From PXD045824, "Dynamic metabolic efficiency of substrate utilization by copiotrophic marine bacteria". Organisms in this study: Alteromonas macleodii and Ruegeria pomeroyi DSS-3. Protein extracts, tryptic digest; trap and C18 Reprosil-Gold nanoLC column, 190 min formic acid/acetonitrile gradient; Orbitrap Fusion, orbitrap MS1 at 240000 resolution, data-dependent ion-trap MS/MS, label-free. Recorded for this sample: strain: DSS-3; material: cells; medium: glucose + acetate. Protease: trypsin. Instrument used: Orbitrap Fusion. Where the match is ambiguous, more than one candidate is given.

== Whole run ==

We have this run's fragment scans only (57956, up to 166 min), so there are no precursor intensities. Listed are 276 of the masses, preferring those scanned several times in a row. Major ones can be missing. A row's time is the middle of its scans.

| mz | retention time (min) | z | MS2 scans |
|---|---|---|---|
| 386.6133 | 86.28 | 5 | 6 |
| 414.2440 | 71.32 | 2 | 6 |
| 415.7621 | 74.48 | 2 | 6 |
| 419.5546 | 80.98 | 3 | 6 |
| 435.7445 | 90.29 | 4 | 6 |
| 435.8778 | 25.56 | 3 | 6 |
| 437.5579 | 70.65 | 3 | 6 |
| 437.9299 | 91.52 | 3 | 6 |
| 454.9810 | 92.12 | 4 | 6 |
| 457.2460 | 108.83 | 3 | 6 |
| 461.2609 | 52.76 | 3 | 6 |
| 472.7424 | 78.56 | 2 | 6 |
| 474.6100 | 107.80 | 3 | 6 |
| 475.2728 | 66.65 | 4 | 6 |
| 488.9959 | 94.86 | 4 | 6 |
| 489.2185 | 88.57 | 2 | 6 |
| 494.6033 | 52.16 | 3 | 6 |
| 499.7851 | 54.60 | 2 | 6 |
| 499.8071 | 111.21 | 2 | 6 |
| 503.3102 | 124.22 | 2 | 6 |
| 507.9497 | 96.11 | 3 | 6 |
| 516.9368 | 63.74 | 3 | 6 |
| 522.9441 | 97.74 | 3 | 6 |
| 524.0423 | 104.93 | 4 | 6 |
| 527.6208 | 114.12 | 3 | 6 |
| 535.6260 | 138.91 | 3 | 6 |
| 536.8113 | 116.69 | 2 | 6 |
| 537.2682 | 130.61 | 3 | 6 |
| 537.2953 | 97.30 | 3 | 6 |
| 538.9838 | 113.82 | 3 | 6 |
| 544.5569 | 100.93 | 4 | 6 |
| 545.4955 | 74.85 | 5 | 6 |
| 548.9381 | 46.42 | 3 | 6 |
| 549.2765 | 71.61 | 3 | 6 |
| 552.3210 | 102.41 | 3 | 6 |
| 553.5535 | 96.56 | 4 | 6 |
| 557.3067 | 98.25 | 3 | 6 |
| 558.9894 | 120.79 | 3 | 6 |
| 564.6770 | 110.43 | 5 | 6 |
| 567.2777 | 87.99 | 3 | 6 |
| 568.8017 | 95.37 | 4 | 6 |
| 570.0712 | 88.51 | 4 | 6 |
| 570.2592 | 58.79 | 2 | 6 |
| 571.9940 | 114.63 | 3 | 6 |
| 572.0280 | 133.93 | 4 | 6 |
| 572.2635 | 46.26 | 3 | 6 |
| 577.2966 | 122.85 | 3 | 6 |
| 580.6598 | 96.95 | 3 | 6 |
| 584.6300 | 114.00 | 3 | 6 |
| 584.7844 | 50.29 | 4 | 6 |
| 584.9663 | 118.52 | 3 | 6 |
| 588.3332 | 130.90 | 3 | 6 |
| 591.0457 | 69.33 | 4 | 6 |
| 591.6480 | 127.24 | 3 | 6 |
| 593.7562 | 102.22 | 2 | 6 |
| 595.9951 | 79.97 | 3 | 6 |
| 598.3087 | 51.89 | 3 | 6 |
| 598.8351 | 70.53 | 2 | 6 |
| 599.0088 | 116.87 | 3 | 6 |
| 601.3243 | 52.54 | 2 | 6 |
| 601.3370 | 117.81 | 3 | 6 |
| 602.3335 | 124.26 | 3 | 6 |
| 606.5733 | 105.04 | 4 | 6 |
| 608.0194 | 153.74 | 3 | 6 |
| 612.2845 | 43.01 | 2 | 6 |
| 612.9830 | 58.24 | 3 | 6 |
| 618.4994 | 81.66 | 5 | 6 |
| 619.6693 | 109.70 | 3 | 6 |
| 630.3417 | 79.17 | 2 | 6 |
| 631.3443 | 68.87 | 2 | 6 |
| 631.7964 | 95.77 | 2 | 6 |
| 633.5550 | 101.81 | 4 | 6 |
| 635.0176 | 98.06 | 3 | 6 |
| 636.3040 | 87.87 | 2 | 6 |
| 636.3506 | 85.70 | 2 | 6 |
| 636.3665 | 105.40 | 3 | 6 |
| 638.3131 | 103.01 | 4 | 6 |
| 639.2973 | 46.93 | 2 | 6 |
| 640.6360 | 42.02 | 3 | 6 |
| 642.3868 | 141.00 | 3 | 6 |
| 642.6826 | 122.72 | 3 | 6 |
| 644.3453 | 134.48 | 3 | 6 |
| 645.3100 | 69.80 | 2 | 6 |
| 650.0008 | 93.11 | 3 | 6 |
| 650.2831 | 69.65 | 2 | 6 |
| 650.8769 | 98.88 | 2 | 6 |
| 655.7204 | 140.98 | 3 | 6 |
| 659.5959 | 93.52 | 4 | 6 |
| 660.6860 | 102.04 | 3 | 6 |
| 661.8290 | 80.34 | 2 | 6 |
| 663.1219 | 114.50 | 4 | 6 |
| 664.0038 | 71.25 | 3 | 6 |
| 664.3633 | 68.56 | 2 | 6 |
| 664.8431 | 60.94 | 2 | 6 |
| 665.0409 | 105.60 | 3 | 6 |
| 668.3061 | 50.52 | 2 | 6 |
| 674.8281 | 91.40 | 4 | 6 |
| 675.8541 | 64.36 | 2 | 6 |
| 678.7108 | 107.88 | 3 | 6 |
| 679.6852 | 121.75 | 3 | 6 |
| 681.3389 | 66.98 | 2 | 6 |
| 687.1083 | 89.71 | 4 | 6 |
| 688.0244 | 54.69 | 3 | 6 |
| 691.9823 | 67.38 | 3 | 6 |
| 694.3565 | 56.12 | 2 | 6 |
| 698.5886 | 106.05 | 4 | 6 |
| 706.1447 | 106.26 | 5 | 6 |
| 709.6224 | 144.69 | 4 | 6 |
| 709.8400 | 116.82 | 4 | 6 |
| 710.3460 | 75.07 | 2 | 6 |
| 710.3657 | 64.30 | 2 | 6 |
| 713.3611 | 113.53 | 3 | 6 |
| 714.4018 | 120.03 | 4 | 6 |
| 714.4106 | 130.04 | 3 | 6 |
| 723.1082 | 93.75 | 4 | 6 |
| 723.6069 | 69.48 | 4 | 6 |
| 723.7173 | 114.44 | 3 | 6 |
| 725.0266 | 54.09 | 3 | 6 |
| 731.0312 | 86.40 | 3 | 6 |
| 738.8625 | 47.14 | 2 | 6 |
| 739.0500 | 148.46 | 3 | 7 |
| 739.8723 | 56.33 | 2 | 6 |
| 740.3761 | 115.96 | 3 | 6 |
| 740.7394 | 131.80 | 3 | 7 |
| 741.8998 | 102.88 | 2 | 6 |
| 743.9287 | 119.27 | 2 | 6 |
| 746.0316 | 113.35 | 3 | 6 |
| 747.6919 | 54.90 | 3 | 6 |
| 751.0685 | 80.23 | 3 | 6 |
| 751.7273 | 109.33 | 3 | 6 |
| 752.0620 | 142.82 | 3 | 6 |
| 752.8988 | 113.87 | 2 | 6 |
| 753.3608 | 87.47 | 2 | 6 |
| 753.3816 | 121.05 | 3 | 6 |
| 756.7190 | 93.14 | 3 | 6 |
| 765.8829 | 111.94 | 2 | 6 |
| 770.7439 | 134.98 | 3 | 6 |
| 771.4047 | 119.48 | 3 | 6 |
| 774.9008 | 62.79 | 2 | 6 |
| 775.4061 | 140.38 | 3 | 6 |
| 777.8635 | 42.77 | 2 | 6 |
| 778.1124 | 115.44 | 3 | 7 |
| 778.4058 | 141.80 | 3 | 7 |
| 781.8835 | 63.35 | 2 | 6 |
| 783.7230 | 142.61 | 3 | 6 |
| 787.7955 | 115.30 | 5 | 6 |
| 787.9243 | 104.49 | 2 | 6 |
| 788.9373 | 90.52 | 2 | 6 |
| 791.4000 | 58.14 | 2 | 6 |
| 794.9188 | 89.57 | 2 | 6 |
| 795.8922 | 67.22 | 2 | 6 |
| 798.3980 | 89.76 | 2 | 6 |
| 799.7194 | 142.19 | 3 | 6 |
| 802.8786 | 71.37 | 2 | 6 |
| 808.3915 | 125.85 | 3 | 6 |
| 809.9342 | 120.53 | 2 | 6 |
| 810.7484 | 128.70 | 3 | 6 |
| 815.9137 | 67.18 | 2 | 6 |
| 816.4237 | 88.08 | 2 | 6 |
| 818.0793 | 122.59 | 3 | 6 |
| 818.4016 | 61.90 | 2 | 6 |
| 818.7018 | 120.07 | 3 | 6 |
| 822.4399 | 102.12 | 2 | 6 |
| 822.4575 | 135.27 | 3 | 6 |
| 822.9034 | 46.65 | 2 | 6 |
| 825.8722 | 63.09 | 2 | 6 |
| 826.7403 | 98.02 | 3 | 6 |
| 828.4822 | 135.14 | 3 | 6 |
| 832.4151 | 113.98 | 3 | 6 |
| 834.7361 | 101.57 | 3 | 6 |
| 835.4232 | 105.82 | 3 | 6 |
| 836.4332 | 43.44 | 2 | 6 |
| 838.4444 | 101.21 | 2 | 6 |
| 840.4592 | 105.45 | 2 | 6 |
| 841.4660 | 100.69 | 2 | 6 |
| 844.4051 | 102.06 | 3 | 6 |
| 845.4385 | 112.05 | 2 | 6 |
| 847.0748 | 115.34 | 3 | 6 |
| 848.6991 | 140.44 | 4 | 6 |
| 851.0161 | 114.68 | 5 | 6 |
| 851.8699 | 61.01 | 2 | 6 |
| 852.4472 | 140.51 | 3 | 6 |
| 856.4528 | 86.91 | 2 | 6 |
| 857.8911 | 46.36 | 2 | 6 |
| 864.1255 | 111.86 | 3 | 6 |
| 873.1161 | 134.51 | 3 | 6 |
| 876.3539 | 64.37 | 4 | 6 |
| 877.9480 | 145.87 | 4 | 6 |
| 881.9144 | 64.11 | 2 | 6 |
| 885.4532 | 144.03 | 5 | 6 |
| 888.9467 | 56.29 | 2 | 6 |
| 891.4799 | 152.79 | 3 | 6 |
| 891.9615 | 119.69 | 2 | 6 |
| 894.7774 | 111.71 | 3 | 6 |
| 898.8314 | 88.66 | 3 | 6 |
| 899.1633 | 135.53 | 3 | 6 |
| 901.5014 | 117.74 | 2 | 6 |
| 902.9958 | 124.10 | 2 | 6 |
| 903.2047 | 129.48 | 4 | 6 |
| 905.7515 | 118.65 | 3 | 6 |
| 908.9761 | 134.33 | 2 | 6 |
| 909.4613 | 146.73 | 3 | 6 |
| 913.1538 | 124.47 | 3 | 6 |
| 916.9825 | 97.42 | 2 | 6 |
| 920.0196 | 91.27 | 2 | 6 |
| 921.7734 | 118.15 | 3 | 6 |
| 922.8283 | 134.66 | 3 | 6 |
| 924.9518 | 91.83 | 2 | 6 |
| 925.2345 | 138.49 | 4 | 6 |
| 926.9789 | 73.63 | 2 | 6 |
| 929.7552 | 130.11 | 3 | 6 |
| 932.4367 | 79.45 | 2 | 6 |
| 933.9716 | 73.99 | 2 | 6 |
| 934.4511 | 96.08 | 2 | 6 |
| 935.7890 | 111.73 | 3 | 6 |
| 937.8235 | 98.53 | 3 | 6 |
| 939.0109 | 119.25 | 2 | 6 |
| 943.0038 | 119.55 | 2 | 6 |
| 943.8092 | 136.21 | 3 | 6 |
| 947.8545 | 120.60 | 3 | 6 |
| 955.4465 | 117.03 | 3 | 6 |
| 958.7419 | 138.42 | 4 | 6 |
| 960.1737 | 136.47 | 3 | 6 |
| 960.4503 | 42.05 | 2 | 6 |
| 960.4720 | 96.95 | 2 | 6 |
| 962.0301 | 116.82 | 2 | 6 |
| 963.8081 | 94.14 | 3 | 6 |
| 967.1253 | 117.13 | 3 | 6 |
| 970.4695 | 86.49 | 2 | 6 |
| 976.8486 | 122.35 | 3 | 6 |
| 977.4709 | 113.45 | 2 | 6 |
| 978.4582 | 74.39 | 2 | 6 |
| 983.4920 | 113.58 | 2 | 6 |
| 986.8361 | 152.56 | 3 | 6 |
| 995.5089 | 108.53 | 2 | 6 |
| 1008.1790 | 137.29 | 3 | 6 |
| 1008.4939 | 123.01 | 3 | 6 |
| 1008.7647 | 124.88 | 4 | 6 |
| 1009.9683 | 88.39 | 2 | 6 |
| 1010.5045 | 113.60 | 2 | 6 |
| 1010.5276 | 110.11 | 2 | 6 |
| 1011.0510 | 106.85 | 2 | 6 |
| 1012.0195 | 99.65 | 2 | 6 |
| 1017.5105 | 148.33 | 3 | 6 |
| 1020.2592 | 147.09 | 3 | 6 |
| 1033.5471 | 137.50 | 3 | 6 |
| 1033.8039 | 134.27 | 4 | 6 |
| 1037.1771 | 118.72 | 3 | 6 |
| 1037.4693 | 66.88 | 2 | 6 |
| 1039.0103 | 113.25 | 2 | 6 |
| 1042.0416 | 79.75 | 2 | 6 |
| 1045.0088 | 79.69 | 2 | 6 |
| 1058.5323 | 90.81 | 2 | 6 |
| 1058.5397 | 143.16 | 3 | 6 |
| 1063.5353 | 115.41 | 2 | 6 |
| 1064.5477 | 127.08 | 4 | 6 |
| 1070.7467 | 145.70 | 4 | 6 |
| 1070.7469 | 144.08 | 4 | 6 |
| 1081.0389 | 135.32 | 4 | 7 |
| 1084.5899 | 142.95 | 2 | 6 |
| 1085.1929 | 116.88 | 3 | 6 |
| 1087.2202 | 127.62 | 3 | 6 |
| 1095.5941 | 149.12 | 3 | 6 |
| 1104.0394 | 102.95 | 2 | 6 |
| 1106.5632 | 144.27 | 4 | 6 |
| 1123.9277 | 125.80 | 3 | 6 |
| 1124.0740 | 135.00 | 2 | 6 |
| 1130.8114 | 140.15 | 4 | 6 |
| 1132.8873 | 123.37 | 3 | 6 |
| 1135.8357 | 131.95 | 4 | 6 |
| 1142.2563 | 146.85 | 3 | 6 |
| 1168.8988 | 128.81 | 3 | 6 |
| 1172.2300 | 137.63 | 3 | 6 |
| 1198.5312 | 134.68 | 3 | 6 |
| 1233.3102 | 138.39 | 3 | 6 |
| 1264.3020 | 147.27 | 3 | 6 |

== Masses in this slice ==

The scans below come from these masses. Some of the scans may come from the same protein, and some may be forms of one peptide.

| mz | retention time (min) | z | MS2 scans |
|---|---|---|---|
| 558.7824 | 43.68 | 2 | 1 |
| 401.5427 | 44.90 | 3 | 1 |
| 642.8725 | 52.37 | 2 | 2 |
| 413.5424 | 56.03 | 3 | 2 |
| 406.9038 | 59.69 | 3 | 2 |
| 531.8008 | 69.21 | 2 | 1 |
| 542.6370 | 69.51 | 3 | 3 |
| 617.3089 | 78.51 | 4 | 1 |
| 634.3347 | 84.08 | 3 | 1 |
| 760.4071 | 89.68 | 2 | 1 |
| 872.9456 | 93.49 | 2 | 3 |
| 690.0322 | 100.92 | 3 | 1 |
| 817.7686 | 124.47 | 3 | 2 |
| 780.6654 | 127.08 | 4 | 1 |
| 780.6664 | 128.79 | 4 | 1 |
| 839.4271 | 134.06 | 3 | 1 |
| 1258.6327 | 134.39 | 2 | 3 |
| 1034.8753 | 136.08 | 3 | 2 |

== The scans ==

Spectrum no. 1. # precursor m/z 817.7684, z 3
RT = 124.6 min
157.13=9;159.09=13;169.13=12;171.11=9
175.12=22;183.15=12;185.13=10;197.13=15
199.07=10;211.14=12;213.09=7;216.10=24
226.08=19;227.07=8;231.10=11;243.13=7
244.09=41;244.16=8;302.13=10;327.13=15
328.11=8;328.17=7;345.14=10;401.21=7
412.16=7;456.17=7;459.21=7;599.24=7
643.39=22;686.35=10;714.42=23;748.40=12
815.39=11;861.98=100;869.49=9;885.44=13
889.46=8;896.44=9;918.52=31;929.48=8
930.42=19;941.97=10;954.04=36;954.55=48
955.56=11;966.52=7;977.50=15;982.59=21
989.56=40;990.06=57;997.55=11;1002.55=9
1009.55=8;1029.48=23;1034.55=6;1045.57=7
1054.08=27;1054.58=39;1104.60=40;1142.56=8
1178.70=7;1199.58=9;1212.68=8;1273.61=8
Ranking:
1. NETEAALPALREEEAIAGAVLQR (high)
From: Chromosome partition protein Smc (smc, Q5LNH7)
Marked peaks:
* 861.98 = y16^2
* 990.06 = y19^2 13C
* 954.55 = y18^2 13C
* 244.09 = b2
* 989.56 = y19^2
* 1104.60 = y21^2
* 1054.58 = y20^2 13C
* 954.04 = y18^2
* 918.52 = y17^2
* 1054.08 = y20^2
* 216.10 = a2
* 714.42 = y7
* 643.39 = y6
* 175.12 = y1
* 226.08 = b2-H2O
* 327.13 = b3-H2O
* 211.14 = int LP
* 183.15 = int LP-CO
* 231.10 = int ET
* 185.13 = int AL
* 302.13 = int TEA
* 345.14 = b3
* 896.44 = b17-NH3^2
* 157.13 = int AL-CO
* 171.11 = int AV
* 328.11 = b3-NH3
* 227.07 = b2-NH3
* 213.09 = int ET-H2O
* 456.17 = b4-H2O
* 1045.57 = y20-NH3^2
* 599.24 = b6-NH3

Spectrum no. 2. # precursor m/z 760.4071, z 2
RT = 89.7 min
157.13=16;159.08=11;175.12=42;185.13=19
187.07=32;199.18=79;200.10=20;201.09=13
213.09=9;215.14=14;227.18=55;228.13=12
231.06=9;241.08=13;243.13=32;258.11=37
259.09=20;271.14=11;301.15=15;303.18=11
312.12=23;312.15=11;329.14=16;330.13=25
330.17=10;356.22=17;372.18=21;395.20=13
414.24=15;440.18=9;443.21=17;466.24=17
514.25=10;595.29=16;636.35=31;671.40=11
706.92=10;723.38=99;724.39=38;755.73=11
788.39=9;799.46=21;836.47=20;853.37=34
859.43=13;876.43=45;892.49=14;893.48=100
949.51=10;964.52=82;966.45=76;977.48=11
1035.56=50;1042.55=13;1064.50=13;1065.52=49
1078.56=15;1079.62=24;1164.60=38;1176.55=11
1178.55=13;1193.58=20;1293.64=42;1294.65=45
Ranking:
1. ILEEAAGISGLYQR (very high)
From: Chromosome partition protein Smc (smc, Q5LNH7)
Marked peaks:
* 893.48 = y8
* 723.38 = y6
* 964.52 = y9
* 199.18 = a2
* 227.18 = b2
* 1035.56 = y10
* 1294.65 = y12 13C
* 175.12 = y1
* 1293.64 = y12
* 1164.60 = y11
* 243.13 = int LE
* 636.35 = y5
* 330.13 = int EEA
* 312.12 = int EEA-H2O
* 372.18 = int LEE
* 200.10 = int AAG
* 836.47 = y7
* 259.09 = int EE
* 443.21 = int LEEA
* 466.24 = y3
* 356.22 = b3
* 329.14 = int EAAG
* 215.14 = int LE-CO
* 241.08 = int EE-H2O
* 201.09 = int EA
* 303.18 = y2

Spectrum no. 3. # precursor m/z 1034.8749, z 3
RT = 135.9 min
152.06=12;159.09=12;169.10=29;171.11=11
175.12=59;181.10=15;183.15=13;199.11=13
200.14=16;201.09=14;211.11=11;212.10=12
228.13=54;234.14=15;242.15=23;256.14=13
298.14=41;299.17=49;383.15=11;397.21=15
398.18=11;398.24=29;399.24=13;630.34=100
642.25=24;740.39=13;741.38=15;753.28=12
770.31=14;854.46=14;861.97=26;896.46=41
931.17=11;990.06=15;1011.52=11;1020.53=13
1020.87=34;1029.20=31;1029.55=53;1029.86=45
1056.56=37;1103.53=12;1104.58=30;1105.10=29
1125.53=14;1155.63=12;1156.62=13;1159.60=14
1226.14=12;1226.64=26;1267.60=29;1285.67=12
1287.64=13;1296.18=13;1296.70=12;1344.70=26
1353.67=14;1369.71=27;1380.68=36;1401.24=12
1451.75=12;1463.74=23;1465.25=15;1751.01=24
Ranking:
1. (pyro)-QAEALRNETEAALPALREEEAIAGAVLQR (high)
From: Chromosome partition protein Smc (smc, Q5LNH7)
Marked peaks:
* 175.12 = y1
* 1380.68 = b13
* 1029.20 = precursor-NH3^3
* 1267.60 = b12
* 861.97 = y16^2
* 1226.64 = y23^2 13C
* 1125.53 = b10
* 1156.62 = y11
* 399.24 = y3-NH3
* 1285.67 = y12
* 1451.75 = y27-H2O^2
* 1226.14 = y23^2
* 931.17 = y26^3
* 383.15 = b4

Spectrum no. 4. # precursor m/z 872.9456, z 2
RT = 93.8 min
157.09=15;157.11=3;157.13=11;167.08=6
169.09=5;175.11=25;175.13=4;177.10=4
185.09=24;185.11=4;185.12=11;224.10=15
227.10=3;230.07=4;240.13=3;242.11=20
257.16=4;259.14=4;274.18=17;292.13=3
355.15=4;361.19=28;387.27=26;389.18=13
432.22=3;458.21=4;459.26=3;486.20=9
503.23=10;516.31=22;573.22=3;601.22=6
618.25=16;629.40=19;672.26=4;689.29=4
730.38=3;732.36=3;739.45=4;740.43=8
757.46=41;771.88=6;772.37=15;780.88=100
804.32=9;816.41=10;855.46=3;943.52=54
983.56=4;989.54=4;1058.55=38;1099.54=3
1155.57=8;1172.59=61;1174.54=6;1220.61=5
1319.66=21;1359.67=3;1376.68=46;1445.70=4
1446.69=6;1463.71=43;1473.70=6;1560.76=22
Ranking:
1. LAPSGFNDADQLEIVR (very high)
From: Chromosome partition protein Smc (smc, Q5LNH7)
Marked peaks:
* 780.88 = y14^2
* 1172.59 = y10
* 943.52 = y8
* 1376.68 = y12
* 1463.71 = y13
* 757.46 = y6
* 1058.55 = y9
* 387.27 = y3
* 1560.76 = y14
* 516.31 = y4
* 1319.66 = y11
* 629.40 = y5
* 618.25 = int PSGFND
* 772.37 = y14-NH3^2
* 389.18 = int PSGF
* 816.41 = y15^2
* 503.23 = int PSGFN
* 740.43 = y6-NH3
* 1155.57 = y10-NH3
* 771.88 = y14-H2O^2
* 1446.69 = y13-NH3
* 1445.70 = y13-H2O
* 739.45 = y6-H2O
* 855.46 = y7-NH3
* 292.13 = int SGF
* 732.36 = y13^2
* 157.11 = y1-H2O

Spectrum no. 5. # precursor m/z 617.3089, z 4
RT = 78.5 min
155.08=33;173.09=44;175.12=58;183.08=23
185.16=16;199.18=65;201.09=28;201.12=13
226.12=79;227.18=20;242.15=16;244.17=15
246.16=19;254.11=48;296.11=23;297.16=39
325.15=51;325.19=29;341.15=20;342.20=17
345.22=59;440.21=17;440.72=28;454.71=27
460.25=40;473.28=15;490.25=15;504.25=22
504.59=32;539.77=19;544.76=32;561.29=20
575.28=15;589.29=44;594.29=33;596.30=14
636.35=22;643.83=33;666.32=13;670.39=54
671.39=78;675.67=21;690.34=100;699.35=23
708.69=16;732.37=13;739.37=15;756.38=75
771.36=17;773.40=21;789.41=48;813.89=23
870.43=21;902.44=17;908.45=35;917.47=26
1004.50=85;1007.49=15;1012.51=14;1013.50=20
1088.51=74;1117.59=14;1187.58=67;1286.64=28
Ranking:
1. EAAAVLQEREDHLSQVTEDVAR (very high)
From: Chromosome partition protein Smc (smc, Q5LNH7)
Marked peaks:
* 690.34 = y6
* 1004.50 = y9
* 345.22 = y3
* 175.12 = y1
* 325.15 = b4-H2O
* 789.41 = y7
* 254.11 = b3-H2O
* 589.29 = y5
* 173.09 = a2
* 460.25 = y4
* 201.09 = b2
* 917.47 = y8
* 183.08 = b2-H2O
* 675.67 = y17^3
* 246.16 = y2
* 708.69 = y18^3
* 242.15 = int AAV
* 1117.59 = y10
* 666.32 = b12-H2O^2
* 732.37 = y19^3

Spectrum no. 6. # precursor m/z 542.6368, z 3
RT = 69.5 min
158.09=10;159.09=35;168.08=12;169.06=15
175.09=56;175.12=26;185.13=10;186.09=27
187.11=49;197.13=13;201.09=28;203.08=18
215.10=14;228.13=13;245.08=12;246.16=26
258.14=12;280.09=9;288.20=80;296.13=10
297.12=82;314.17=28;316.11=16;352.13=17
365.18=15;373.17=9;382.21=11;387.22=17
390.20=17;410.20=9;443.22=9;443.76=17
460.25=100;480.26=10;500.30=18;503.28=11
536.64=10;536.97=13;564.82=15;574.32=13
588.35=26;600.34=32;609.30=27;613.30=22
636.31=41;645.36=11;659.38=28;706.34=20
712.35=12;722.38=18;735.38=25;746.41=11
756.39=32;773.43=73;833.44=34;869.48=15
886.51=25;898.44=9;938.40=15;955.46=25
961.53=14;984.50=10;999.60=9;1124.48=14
Ranking:
1. QGQIAELINAKPTSR (very high)
From: Chromosome partition protein Smc (smc, Q5LNH7)
Marked peaks:
* 460.25 = y4
* 297.12 = b3-NH3
* 773.43 = y7
* 756.39 = y7-NH3
* 600.34 = y11^2
* 314.17 = int IAE
* 201.09 = int AE
* 659.38 = y6
* 609.30 = b6-H2O
* 186.09 = b2
* 175.12 = y1
* 588.35 = y5
* 886.51 = y8
* 722.38 = b7-H2O
* 500.30 = y9^2
* 443.76 = y8^2
* 387.22 = y7^2
* 169.06 = b2-NH3
* 564.82 = y10^2
* 869.48 = y8-NH3
* 536.97 = precursor-H2O^3 13C
* 228.13 = int IN
* 168.08 = b2-H2O
* 158.09 = a2
* 185.13 = int IA
* 536.64 = precursor-H2O^3
* 296.13 = b3-H2O
* 480.26 = b5-H2O
* 443.22 = y4-NH3
* 410.20 = b4-NH3
* 999.60 = y9
Probable second peptide in the scan: AMEDAFKSTAALNEK, charge 3, m/z 542.60; its peaks: b2 203.08, y3 390.20, y4 503.28, y5 574.32, y6 645.36, y7 746.41, y8 833.44, y9 961.53

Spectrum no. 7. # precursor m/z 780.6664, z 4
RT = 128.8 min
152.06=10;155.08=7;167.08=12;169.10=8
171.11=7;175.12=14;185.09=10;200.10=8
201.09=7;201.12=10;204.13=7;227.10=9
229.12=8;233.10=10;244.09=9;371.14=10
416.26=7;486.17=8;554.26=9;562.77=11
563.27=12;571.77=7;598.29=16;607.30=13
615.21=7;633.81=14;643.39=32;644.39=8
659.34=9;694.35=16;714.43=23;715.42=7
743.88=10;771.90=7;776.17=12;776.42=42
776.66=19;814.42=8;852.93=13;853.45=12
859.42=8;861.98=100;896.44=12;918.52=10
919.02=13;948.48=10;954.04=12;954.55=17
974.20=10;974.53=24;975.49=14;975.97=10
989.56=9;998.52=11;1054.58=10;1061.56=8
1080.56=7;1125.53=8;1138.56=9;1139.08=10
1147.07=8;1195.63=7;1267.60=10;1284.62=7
Against scan 3, the neutral mass is about 17.03 Da heavier. Recurring here: scan 3's y1 and y16^2. Shifted by that mass: that scan's b12 to 1284.62.
Ranking:
1. QAEALRNETEAALPALREEEAIAGAVLQR (high)
From: Chromosome partition protein Smc (smc, Q5LNH7)
Marked peaks:
* 861.98 = y16^2
* 776.42 = precursor-NH3^4
* 643.39 = y6
* 714.43 = y7
* 776.66 = precursor-NH3^4 13C
* 598.29 = b11-H2O^2
* 175.12 = y1
* 633.81 = b12-H2O^2
* 919.02 = y17^2 13C
* 607.30 = b11^2
* 776.17 = precursor-H2O^4
* 954.04 = y18^2
* 563.27 = b10-NH3^2
* 562.77 = b10-H2O^2
* 974.20 = y27^3
* 918.52 = y17^2
* 1267.60 = b12-NH3
* 989.56 = y19^2
* 1138.56 = b21-NH3^2
* 244.09 = int NE
* 1147.07 = b21^2
* 200.10 = b2
* 1125.53 = b10-NH3
* 169.10 = int PA
* 571.77 = b10^2
* 171.11 = int AV
* 416.26 = y3
* 1284.62 = b12
* 201.09 = int AE

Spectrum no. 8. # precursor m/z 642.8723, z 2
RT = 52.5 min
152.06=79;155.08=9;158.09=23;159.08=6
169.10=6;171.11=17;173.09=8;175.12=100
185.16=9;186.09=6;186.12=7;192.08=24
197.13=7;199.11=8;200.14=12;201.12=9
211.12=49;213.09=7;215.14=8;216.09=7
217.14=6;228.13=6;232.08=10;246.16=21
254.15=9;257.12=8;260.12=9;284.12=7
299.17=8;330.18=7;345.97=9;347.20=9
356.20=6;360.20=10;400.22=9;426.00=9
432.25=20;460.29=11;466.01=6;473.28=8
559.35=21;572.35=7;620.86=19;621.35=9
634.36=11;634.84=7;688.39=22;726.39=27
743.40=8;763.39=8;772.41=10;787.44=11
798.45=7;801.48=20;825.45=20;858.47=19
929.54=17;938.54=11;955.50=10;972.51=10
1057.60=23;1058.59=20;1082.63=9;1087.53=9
Ranking:
1. ARQQIEVLTAR (very high)
From: Chromosome partition protein Smc (smc, Q5LNH7)
Marked peaks:
* 175.12 = y1
* 211.12 = b2-NH3
* 726.39 = b6
* 158.09 = y1-NH3
* 1057.60 = y9
* 688.39 = y6
* 559.35 = y5
* 246.16 = y2
* 825.45 = b7
* 801.48 = y7
* 929.54 = y8
* 634.36 = precursor-NH3^2
* 938.54 = b8
* 460.29 = y4
* 155.08 = int TA-H2O
* 347.20 = y3
* 173.09 = int TA
* 215.14 = int LT
* 257.12 = int QQ
* 197.13 = int LT-H2O
* 330.18 = y3-NH3
* 356.20 = b3
Probable second peptide in the scan: TPDNANTVLGAGR, charge 2, m/z 643.33; its peaks: b2 199.11, y4 360.20, y5 473.28, y6 572.35, y8 787.44

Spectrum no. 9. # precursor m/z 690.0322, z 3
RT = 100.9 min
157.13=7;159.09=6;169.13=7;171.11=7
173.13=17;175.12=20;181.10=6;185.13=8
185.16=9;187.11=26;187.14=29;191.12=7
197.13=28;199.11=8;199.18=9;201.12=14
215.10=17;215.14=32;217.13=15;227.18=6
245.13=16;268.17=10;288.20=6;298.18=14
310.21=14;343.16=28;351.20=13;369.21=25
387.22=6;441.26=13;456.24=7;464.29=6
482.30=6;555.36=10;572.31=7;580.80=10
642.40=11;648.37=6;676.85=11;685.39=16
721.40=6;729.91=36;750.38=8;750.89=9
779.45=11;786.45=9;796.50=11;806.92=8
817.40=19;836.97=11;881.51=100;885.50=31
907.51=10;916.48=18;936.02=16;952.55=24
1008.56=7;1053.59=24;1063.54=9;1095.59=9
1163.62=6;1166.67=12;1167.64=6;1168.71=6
Ranking:
1. DVQILFADASTGAHSPALVR (very high)
From: Chromosome partition protein Smc (smc, Q5LNH7)
Marked peaks:
* 343.16 = b3
* 187.11 = a2
* 369.21 = int SPAL
* 175.12 = y1
* 215.10 = b2
* 642.40 = y6
* 779.45 = y7
* 676.85 = y14^2
* 907.51 = y9
* 555.36 = y5
* 1095.59 = y11
* 750.89 = y15^2 13C
* 750.38 = y15^2
* 806.92 = y16^2
* 456.24 = b4
* 1008.56 = y10

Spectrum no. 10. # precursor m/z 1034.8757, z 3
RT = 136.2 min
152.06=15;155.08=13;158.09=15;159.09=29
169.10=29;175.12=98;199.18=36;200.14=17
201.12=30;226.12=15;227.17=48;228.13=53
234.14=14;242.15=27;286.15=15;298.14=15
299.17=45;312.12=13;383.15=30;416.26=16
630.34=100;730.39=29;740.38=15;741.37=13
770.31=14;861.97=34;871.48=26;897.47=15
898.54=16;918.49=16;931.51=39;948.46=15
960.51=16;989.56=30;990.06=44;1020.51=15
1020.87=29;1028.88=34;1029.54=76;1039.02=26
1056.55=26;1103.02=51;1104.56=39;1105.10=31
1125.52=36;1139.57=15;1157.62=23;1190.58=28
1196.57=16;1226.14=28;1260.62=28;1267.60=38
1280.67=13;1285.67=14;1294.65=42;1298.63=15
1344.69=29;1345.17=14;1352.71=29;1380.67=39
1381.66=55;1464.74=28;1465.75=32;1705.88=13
Same precursor as scan 3 and at about the same time. The peaks in common include scan 3's b4, b10, b12, b13, y1, y12, y16^2 and y23^2.
Ranking:
1. (pyro)-QAEALRNETEAALPALREEEAIAGAVLQR (high)
From: Chromosome partition protein Smc (smc, Q5LNH7)
Marked peaks:
* 175.12 = y1
* 228.13 = int GAV
* 299.17 = int AGAV
* 990.06 = y19^2 13C
* 1294.65 = b25^2
* 1380.67 = b13
* 1267.60 = b12
* 1125.52 = b10
* 1028.88 = precursor-H2O^3
* 861.97 = y16^2
* 989.56 = y19^2
* 383.15 = b4
* 1464.74 = b28^2
* 1226.14 = y23^2
* 242.15 = int IAG
* 416.26 = y3
* 1196.57 = b11
* 898.54 = y9
* 158.09 = y1-NH3
* 286.15 = y2-NH3
* 1285.67 = y12
* 312.12 = b3
* 155.08 = a2

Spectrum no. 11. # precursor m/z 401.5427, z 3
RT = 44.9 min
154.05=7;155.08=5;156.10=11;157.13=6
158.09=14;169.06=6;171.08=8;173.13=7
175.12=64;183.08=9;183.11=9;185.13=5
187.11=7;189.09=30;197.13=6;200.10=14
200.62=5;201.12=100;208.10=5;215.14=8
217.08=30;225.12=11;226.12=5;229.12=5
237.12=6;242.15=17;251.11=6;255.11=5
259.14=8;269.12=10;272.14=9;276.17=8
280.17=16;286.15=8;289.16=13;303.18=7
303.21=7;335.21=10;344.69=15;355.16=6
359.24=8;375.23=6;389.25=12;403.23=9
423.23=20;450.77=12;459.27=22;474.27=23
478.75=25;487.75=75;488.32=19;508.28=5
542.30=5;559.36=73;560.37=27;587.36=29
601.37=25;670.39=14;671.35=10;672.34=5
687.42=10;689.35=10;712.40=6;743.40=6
Ranking:
1. DIERETGLNR (very high)
From: Chromosome partition protein Smc (smc, Q5LNH7)
Marked peaks:
* 201.12 = a2
* 487.75 = y8^2
* 175.12 = y1
* 478.75 = y8-H2O^2
* 459.27 = y4
* 423.23 = y7^2
* 158.09 = y1-NH3
* 289.16 = y2
* 689.35 = y6
* 272.14 = y2-NH3
* 229.12 = b2
* 542.30 = y5-H2O

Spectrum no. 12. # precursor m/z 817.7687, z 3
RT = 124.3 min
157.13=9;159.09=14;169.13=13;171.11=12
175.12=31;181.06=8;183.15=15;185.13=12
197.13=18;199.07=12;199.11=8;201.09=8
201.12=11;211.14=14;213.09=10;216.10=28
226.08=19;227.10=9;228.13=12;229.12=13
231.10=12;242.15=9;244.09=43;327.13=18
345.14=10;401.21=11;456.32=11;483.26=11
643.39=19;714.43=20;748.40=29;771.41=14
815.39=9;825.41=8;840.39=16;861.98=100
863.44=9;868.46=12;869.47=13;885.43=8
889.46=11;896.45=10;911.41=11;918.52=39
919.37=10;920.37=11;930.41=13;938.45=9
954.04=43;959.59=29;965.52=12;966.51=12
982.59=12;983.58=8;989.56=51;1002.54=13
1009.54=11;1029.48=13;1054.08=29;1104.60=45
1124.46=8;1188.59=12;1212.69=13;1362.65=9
The same precursor as scan 1 and at about the same time. Shared peaks include that scan's y6, y7, y16^2, y17^2, y18^2, y19^2, y20^2 and y21^2.
Ranking:
1. NETEAALPALREEEAIAGAVLQR (high)
From: Chromosome partition protein Smc (smc, Q5LNH7)
Marked peaks:
* 861.98 = y16^2
* 989.56 = y19^2
* 1104.60 = y21^2
* 954.04 = y18^2
* 244.09 = b2
* 918.52 = y17^2
* 175.12 = y1
* 1054.08 = y20^2
* 216.10 = a2
* 714.43 = y7
* 643.39 = y6
* 226.08 = b2-H2O
* 327.13 = b3-H2O
* 183.15 = int LP-CO
* 211.14 = int LP
* 185.13 = int AL
* 228.13 = int GAV
* 231.10 = int ET
* 171.11 = int AV
* 896.45 = b17-NH3^2
* 213.09 = int ET-H2O
* 345.14 = b3
* 157.13 = int AL-CO
* 242.15 = int LQ
* 201.09 = int EA

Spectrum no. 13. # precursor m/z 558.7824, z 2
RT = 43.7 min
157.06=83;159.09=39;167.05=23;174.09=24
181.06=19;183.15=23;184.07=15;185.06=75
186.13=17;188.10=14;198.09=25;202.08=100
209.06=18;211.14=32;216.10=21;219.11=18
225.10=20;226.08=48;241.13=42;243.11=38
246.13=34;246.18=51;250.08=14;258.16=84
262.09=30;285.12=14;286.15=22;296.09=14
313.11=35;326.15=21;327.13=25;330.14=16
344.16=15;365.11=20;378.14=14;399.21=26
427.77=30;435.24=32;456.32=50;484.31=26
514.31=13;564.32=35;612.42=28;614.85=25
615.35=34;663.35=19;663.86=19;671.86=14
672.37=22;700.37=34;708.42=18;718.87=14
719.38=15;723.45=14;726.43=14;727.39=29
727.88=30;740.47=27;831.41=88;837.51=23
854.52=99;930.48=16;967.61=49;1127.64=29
Ranking:
1. WVMGENRPK (very high)
From: Chromosome partition protein Smc (smc, Q5LNH7)
Marked peaks:
* 831.41 = y7
* 258.16 = a2
* 159.09 = imm(W)
* 700.37 = y6
* 286.15 = b2
* 930.48 = y8
* 514.31 = y4
Probable second peptide in the scan: SNQNTC(cam)INQRPLVK, charge 3, m/z 557.96; its peaks: b2 202.08, y2 246.18, b3 330.14, y4 456.32, y5 612.42, y6 740.47, y7 854.52, y8 967.61, y9 1127.64

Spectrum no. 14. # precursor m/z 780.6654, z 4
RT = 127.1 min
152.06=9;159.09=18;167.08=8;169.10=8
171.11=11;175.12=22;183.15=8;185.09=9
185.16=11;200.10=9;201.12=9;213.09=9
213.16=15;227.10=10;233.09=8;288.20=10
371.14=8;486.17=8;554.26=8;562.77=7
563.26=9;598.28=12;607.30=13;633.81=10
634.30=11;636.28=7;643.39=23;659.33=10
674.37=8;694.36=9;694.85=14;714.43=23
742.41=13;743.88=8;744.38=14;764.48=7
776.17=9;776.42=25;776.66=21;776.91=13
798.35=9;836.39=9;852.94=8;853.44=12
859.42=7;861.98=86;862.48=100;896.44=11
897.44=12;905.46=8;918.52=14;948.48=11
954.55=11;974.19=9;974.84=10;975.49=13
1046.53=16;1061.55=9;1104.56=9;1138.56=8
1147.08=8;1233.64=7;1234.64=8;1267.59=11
The same precursor as scan 7, but 2 min earlier. Recurring here: that scan's b11^2, b21^2, y1, y6, y7, y16^2, y17^2 and y27^3.
Ranking:
1. QAEALRNETEAALPALREEEAIAGAVLQR (high)
From: Chromosome partition protein Smc (smc, Q5LNH7)
Marked peaks:
* 862.48 = y16^2 13C
* 861.98 = y16^2
* 776.42 = precursor-NH3^4
* 643.39 = y6
* 714.43 = y7
* 175.12 = y1
* 776.66 = precursor-NH3^4 13C
* 918.52 = y17^2
* 776.91 = precursor-NH3^4 13C2
* 607.30 = b11^2
* 598.28 = b11-H2O^2
* 634.30 = b12-NH3^2
* 1267.59 = b12-NH3
* 633.81 = b12-H2O^2
* 974.19 = y27^3
* 563.26 = b10-NH3^2
* 200.10 = b2
* 776.17 = precursor-H2O^4
* 1138.56 = b21-NH3^2
* 1147.08 = b21^2
* 562.77 = b10-H2O^2
Probable second peptide in the scan: GLVTSAYDPAEWPLSLATC(cam)ER, charge 3, m/z 779.37; its peaks: b2 171.11, y5 636.28, y7 836.39, b10 975.49, y9 1046.53

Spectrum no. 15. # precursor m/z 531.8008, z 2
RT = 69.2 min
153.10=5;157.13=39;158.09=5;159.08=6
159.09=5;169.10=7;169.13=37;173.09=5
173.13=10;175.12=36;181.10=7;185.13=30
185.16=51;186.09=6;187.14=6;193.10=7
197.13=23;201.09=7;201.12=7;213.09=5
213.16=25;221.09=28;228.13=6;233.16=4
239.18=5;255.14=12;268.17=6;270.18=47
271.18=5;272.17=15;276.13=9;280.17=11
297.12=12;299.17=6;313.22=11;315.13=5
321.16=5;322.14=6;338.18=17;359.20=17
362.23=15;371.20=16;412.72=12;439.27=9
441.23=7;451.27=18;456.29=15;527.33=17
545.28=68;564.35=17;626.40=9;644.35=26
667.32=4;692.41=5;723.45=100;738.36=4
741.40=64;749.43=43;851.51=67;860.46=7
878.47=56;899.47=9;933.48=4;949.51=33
Ranking:
1. LAEGQLLYR (very high)
From: Chromosome partition protein Smc (smc, Q5LNH7)
Marked peaks:
* 878.47 = y7
* 749.43 = y6
* 157.13 = a2
* 175.12 = y1
* 949.51 = y8
* 185.13 = b2
* 451.27 = y3
* 564.35 = y4
* 338.18 = y2
* 297.12 = int EGQ-H2O
* 860.46 = y7-H2O
* 299.17 = int GQL
* 692.41 = y5
* 321.16 = y2-NH3
* 158.09 = y1-NH3
* 315.13 = int EGQ
Probable second peptide in the scan: YGTPVWSPR, charge 2, m/z 531.77; its peaks: b2 221.09, y2 272.17, b3 322.14, y3 359.20, y4 545.28, y5 644.35, y6 741.40, y8 899.47

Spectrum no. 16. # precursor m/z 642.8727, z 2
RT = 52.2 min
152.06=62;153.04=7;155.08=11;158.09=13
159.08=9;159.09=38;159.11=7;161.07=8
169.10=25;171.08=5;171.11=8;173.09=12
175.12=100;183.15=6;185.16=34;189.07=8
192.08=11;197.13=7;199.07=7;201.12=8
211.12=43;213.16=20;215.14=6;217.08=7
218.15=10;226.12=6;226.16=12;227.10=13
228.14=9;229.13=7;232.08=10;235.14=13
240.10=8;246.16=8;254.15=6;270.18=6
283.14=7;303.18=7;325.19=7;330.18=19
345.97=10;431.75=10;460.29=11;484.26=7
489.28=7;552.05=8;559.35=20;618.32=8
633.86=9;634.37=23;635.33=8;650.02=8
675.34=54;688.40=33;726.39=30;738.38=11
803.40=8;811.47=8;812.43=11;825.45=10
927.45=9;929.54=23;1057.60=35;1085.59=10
The same precursor as scan 8 and at about the same time. Recurring here: scan 8's b7, y1, y2, y4, y5, y6, y8 and y9.
Ranking:
1. ARQQIEVLTAR (very high)
From: Chromosome partition protein Smc (smc, Q5LNH7)
Marked peaks:
* 175.12 = y1
* 211.12 = b2-NH3
* 1057.60 = y9
* 185.16 = int VL-CO
* 688.40 = y6
* 726.39 = b6
* 634.37 = precursor-NH3^2
* 929.54 = y8
* 213.16 = int VL
* 559.35 = y5
* 330.18 = y3-NH3
* 158.09 = y1-NH3
* 173.09 = int TA
* 155.08 = int TA-H2O
* 460.29 = y4
* 825.45 = b7
* 633.86 = precursor-H2O^2
* 228.14 = b2
* 246.16 = y2
* 229.13 = y2-NH3
* 484.26 = b4
* 197.13 = int LT-H2O
* 215.14 = int LT

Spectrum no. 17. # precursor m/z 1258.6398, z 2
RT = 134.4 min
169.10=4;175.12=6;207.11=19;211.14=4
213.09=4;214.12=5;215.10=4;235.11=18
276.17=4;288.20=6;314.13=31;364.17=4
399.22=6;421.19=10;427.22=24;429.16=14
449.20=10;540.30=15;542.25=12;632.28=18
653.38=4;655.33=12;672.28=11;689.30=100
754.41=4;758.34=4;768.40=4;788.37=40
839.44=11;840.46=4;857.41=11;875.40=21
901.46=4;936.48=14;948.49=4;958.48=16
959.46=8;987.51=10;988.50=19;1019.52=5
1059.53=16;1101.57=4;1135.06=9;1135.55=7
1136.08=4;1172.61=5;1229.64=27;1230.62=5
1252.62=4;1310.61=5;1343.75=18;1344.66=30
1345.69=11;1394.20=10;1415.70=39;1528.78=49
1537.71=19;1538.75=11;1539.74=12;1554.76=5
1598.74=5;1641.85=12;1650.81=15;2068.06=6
Ranking:
1. SFVDPTDLIIADGLTGIVGPNGC(cam)GK (very high)
From: Chromosome partition protein Smc (smc, Q5LNH7)
Marked peaks:
* 689.30 = y7
* 1528.78 = y16
* 788.37 = y8
* 1415.70 = y15
* 314.13 = int DPT
* 1344.66 = b13
* 1229.64 = y13
* 427.22 = int PTDL
* 875.40 = b8
* 988.50 = b9
* 207.11 = a2
* 632.28 = y6
* 235.11 = b2
* 958.48 = y10
* 1059.53 = y11
* 540.30 = int PTDLI
* 429.16 = int DPTD
* 1641.85 = y17
* 672.28 = y7-NH3
* 857.41 = b8-H2O
* 421.19 = y4
* 449.20 = b4
* 2068.06 = y21
* 1172.61 = b11
* 901.46 = y9
* 213.09 = int DP
* 1101.57 = b10
* 215.10 = int VD
* 364.17 = y3

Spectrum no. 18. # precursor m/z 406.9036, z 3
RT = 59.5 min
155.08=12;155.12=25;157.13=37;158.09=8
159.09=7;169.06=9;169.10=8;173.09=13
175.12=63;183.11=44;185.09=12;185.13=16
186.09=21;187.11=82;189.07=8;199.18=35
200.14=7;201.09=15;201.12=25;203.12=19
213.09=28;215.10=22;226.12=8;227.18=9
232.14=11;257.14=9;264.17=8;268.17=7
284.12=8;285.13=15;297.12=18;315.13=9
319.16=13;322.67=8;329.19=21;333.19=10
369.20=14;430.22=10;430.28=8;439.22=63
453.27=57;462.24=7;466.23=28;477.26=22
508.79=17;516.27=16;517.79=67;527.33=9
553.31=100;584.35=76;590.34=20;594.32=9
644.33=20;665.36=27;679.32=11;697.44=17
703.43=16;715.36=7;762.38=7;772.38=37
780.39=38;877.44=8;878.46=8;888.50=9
Ranking:
1. LAEGQLLYRR (high)
From: Chromosome partition protein Smc (smc, Q5LNH7)
Marked peaks:
* 553.31 = y9^2
* 517.79 = y8^2
* 175.12 = y1
* 453.27 = y7^2
* 157.13 = a2
* 477.26 = y3-NH3
* 590.34 = y4-NH3
* 297.12 = int EGQ-H2O
* 508.79 = y8-H2O^2
* 703.43 = y5-NH3
* 185.13 = b2
* 888.50 = y7-NH3
* 594.32 = b6-H2O
* 315.13 = int EGQ
* 158.09 = y1-NH3
Probable second peptide in the scan: EVLPDAKFGDK, charge 3, m/z 406.88; its peaks: y3 319.16, y4 466.23, y6 665.36, y7 780.39, y8 877.44

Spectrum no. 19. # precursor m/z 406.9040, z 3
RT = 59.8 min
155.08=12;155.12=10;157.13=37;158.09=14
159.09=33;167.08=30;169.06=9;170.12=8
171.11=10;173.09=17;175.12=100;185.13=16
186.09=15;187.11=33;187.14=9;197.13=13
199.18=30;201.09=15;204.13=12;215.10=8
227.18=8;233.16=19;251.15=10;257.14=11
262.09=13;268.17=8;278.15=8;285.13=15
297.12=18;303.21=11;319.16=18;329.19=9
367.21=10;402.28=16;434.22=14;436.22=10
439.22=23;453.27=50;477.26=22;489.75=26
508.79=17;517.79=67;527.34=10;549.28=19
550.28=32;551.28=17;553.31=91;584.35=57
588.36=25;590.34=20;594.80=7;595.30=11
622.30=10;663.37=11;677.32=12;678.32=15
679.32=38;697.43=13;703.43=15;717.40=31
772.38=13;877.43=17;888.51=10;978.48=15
Same precursor as scan 18 and at about the same time. Shared peaks include that scan's b2, y1, y7^2, y8^2 and y9^2.
Ranking:
1. LAEGQLLYRR (high)
From: Chromosome partition protein Smc (smc, Q5LNH7)
Marked peaks:
* 175.12 = y1
* 553.31 = y9^2
* 517.79 = y8^2
* 453.27 = y7^2
* 157.13 = a2
* 477.26 = y3-NH3
* 590.34 = y4-NH3
* 508.79 = y8-H2O^2
* 185.13 = b2
* 703.43 = y5-NH3
* 158.09 = y1-NH3
* 888.51 = y7-NH3

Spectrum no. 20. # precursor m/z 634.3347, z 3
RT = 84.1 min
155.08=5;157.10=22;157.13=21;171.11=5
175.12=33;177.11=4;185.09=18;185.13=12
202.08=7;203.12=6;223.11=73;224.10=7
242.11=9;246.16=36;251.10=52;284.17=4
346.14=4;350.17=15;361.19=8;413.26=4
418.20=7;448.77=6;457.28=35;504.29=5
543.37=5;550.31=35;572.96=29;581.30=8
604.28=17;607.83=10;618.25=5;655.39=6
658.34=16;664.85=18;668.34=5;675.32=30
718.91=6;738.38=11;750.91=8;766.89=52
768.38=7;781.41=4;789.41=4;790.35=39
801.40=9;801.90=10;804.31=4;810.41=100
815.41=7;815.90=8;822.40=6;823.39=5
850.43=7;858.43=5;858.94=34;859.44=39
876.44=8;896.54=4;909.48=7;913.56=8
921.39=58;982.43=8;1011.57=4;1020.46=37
Against scan 4, this peptide measures about 156.11 Da heavier. Moved by the same mass, divided by the ion's charge: that scan's y3 to 543.37 (y4 here), y6 to 913.56 (y7 here), y13^2 to 810.41 (y14^2 here), y14^2 to 858.94 (y15^2 here).
Ranking:
1. LAPSGFNDADQLEIVRR (very high)
From: Chromosome partition protein Smc (smc, Q5LNH7)
Marked peaks:
* 810.41 = y14^2
* 766.89 = y13^2
* 859.44 = y15^2 13C
* 550.31 = y9^2
* 457.28 = y7^2
* 858.94 = y15^2
* 175.12 = y1
* 572.96 = y15^3
* 157.13 = a2
* 664.85 = y11^2
* 185.13 = b2
* 738.38 = y12^2
* 801.90 = y14-NH3^2
* 607.83 = y10^2
* 801.40 = y14-H2O^2
* 242.11 = int PSG
* 913.56 = y7
* 224.10 = int PSG-H2O
* 448.77 = y7-NH3^2
* 655.39 = y5-NH3
* 543.37 = y4
* 618.25 = int PSGFND
* 896.54 = y7-NH3
* 1011.57 = y8-NH3
* 413.26 = y3-NH3

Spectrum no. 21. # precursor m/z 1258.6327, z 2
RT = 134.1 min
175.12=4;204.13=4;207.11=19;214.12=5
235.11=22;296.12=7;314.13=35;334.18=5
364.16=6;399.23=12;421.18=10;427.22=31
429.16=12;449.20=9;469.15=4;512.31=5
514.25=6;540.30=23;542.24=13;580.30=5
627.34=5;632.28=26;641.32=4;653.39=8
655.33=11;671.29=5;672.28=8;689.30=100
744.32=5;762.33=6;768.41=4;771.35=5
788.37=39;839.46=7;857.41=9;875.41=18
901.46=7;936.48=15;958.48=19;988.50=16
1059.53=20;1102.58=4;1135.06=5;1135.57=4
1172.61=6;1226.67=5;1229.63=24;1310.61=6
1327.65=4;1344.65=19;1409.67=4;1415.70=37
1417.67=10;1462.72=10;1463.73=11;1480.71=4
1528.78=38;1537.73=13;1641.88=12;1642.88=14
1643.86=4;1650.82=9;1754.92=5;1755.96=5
The same precursor as scan 17 and at about the same time. Recurring here: scan 17's y7, y8, y9, y10, y11, y13, y15 and y16.
Ranking:
1. SFVDPTDLIIADGLTGIVGPNGC(cam)GK (very high)
From: Chromosome partition protein Smc (smc, Q5LNH7)
Marked peaks:
* 689.30 = y7
* 788.37 = y8
* 1528.78 = y16
* 1415.70 = y15
* 314.13 = int DPT
* 427.22 = int PTDL
* 632.28 = y6
* 1229.63 = y13
* 540.30 = int PTDLI
* 235.11 = b2
* 1059.53 = y11
* 207.11 = a2
* 958.48 = y10
* 875.41 = b8
* 988.50 = b9
* 429.16 = int DPTD
* 421.18 = y4
* 857.41 = b8-H2O
* 449.20 = b4
* 672.28 = y7-NH3
* 653.39 = int PTDLII
* 901.46 = y9
* 296.12 = int DPT-H2O
* 364.16 = y3
* 1172.61 = b11
* 762.33 = b7
* 771.35 = y8-NH3
* 744.32 = b7-H2O
* 334.18 = b3
* 204.13 = y2

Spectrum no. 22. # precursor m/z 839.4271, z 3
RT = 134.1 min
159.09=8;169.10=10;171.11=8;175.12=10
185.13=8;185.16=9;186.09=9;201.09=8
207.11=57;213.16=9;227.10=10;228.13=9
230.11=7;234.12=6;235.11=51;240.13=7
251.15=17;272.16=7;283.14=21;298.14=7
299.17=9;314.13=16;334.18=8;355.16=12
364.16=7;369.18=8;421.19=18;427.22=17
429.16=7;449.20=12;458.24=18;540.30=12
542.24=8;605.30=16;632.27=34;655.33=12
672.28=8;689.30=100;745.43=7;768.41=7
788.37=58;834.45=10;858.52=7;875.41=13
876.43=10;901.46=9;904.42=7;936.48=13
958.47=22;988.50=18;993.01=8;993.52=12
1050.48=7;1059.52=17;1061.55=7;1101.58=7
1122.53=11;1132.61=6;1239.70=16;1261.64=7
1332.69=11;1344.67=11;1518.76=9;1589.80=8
The same neutral mass as scan 17, in a different charge state and at about the same time. Recurring here: scan 17's y3, y4, y6, y7, y8, y9, y10 and y11.
Ranking:
1. SFVDPTDLIIADGLTGIVGPNGC(cam)GK (very high)
From: Chromosome partition protein Smc (smc, Q5LNH7)
Marked peaks:
* 689.30 = y7
* 788.37 = y8
* 207.11 = a2
* 235.11 = b2
* 632.27 = y6
* 958.47 = y10
* 988.50 = b9
* 421.19 = y4
* 1059.52 = y11
* 427.22 = int PTDL
* 314.13 = int DPT
* 875.41 = b8
* 540.30 = int PTDLI
* 449.20 = b4
* 1344.67 = b13
* 185.16 = int IV-CO
* 213.16 = int IV
* 901.46 = y9
* 672.28 = y7-NH3
* 185.13 = int IA
* 334.18 = b3
* 171.11 = int GL
* 429.16 = int DPTD
* 364.16 = y3
* 272.16 = int GLT
* 1101.58 = b10

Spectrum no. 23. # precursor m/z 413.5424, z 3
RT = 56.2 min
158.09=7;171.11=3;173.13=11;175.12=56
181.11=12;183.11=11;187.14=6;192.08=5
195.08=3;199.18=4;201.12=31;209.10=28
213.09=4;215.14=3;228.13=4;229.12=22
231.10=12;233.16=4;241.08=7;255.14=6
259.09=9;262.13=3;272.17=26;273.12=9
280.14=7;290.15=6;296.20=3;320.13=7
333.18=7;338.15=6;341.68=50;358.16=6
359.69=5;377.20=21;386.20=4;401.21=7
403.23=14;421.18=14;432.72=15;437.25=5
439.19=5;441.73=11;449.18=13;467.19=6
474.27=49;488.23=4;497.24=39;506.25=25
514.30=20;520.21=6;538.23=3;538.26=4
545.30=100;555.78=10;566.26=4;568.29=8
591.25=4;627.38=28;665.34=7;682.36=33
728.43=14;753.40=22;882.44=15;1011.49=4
Ranking:
1. GAVEEAHAALDR (very high)
From: Chromosome partition protein Smc (smc, Q5LNH7)
Marked peaks:
* 545.30 = y5
* 175.12 = y1
* 341.68 = y6^2
* 474.27 = y4
* 497.24 = y9-H2O^2
* 682.36 = y6
* 209.10 = int AH
* 506.25 = y9^2
* 229.12 = int VE
* 753.40 = y7
* 377.20 = y7^2
* 882.44 = y8
* 432.72 = y8-H2O^2
* 403.23 = y3
* 181.11 = int AH-CO
* 231.10 = int EE-CO
* 441.73 = y8^2
* 555.78 = y10^2
* 259.09 = int EE
* 273.12 = y2-NH3
* 280.14 = int AHA
* 241.08 = int EE-H2O
* 320.13 = int EAH-H2O
* 665.34 = y6-NH3
* 158.09 = y1-NH3
* 333.18 = y6-NH3^2
* 358.16 = int VEE
* 290.15 = y2
* 338.15 = int EAH
* 467.19 = int EEAH
* 228.13 = b3
* 1011.49 = y9
* 386.20 = y3-NH3
* 171.11 = int AV
Probable second peptide in the scan: VTLIEPR, charge 2, m/z 414.25; its peaks: b2 201.12, y2 272.17, y3 401.21, y4 514.30, y5 627.38, y6 728.43

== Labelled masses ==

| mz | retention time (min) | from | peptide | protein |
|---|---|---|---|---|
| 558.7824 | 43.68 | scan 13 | WVMGENRPK | smc |
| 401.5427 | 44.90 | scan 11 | DIERETGLNR | smc |
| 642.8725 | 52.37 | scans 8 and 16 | ARQQIEVLTAR | smc |
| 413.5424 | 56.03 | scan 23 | GAVEEAHAALDR | smc |
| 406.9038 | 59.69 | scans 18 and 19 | LAEGQLLYRR | smc |
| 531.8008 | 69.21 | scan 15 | LAEGQLLYR | smc |
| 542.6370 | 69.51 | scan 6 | QGQIAELINAKPTSR | smc |
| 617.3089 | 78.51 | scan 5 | EAAAVLQEREDHLSQVTEDVAR | smc |
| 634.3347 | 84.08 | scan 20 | LAPSGFNDADQLEIVRR | smc |
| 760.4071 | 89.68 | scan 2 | ILEEAAGISGLYQR | smc |
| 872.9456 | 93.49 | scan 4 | LAPSGFNDADQLEIVR | smc |
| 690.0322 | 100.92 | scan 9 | DVQILFADASTGAHSPALVR | smc |
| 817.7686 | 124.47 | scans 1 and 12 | NETEAALPALREEEAIAGAVLQR | smc |
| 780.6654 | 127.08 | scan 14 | QAEALRNETEAALPALREEEAIAGAVLQR | smc |
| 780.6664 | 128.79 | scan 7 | QAEALRNETEAALPALREEEAIAGAVLQR | smc |
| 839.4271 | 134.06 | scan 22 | SFVDPTDLIIADGLTGIVGPNGC(cam)GK | smc |
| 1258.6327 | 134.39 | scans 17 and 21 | SFVDPTDLIIADGLTGIVGPNGC(cam)GK | smc |
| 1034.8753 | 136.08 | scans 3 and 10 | (pyro)-QAEALRNETEAALPALREEEAIAGAVLQR | smc |

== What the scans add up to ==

- Scans 1, 2, 3, 4, 5, 6, 7, 8, 9, 10, 11, 12, 13, 14, 15, 16, 17, 18, 19, 20, 21, 22 and 23: 15 peptides of Chromosome partition protein Smc (smc, Q5LNH7). These scans cover residues 13-37, 46-54, 90-106, 126-160, 163-176, 227-236, 267-295, 310-320, 327-336, 372-393 and 424-435 of its 1151 residues.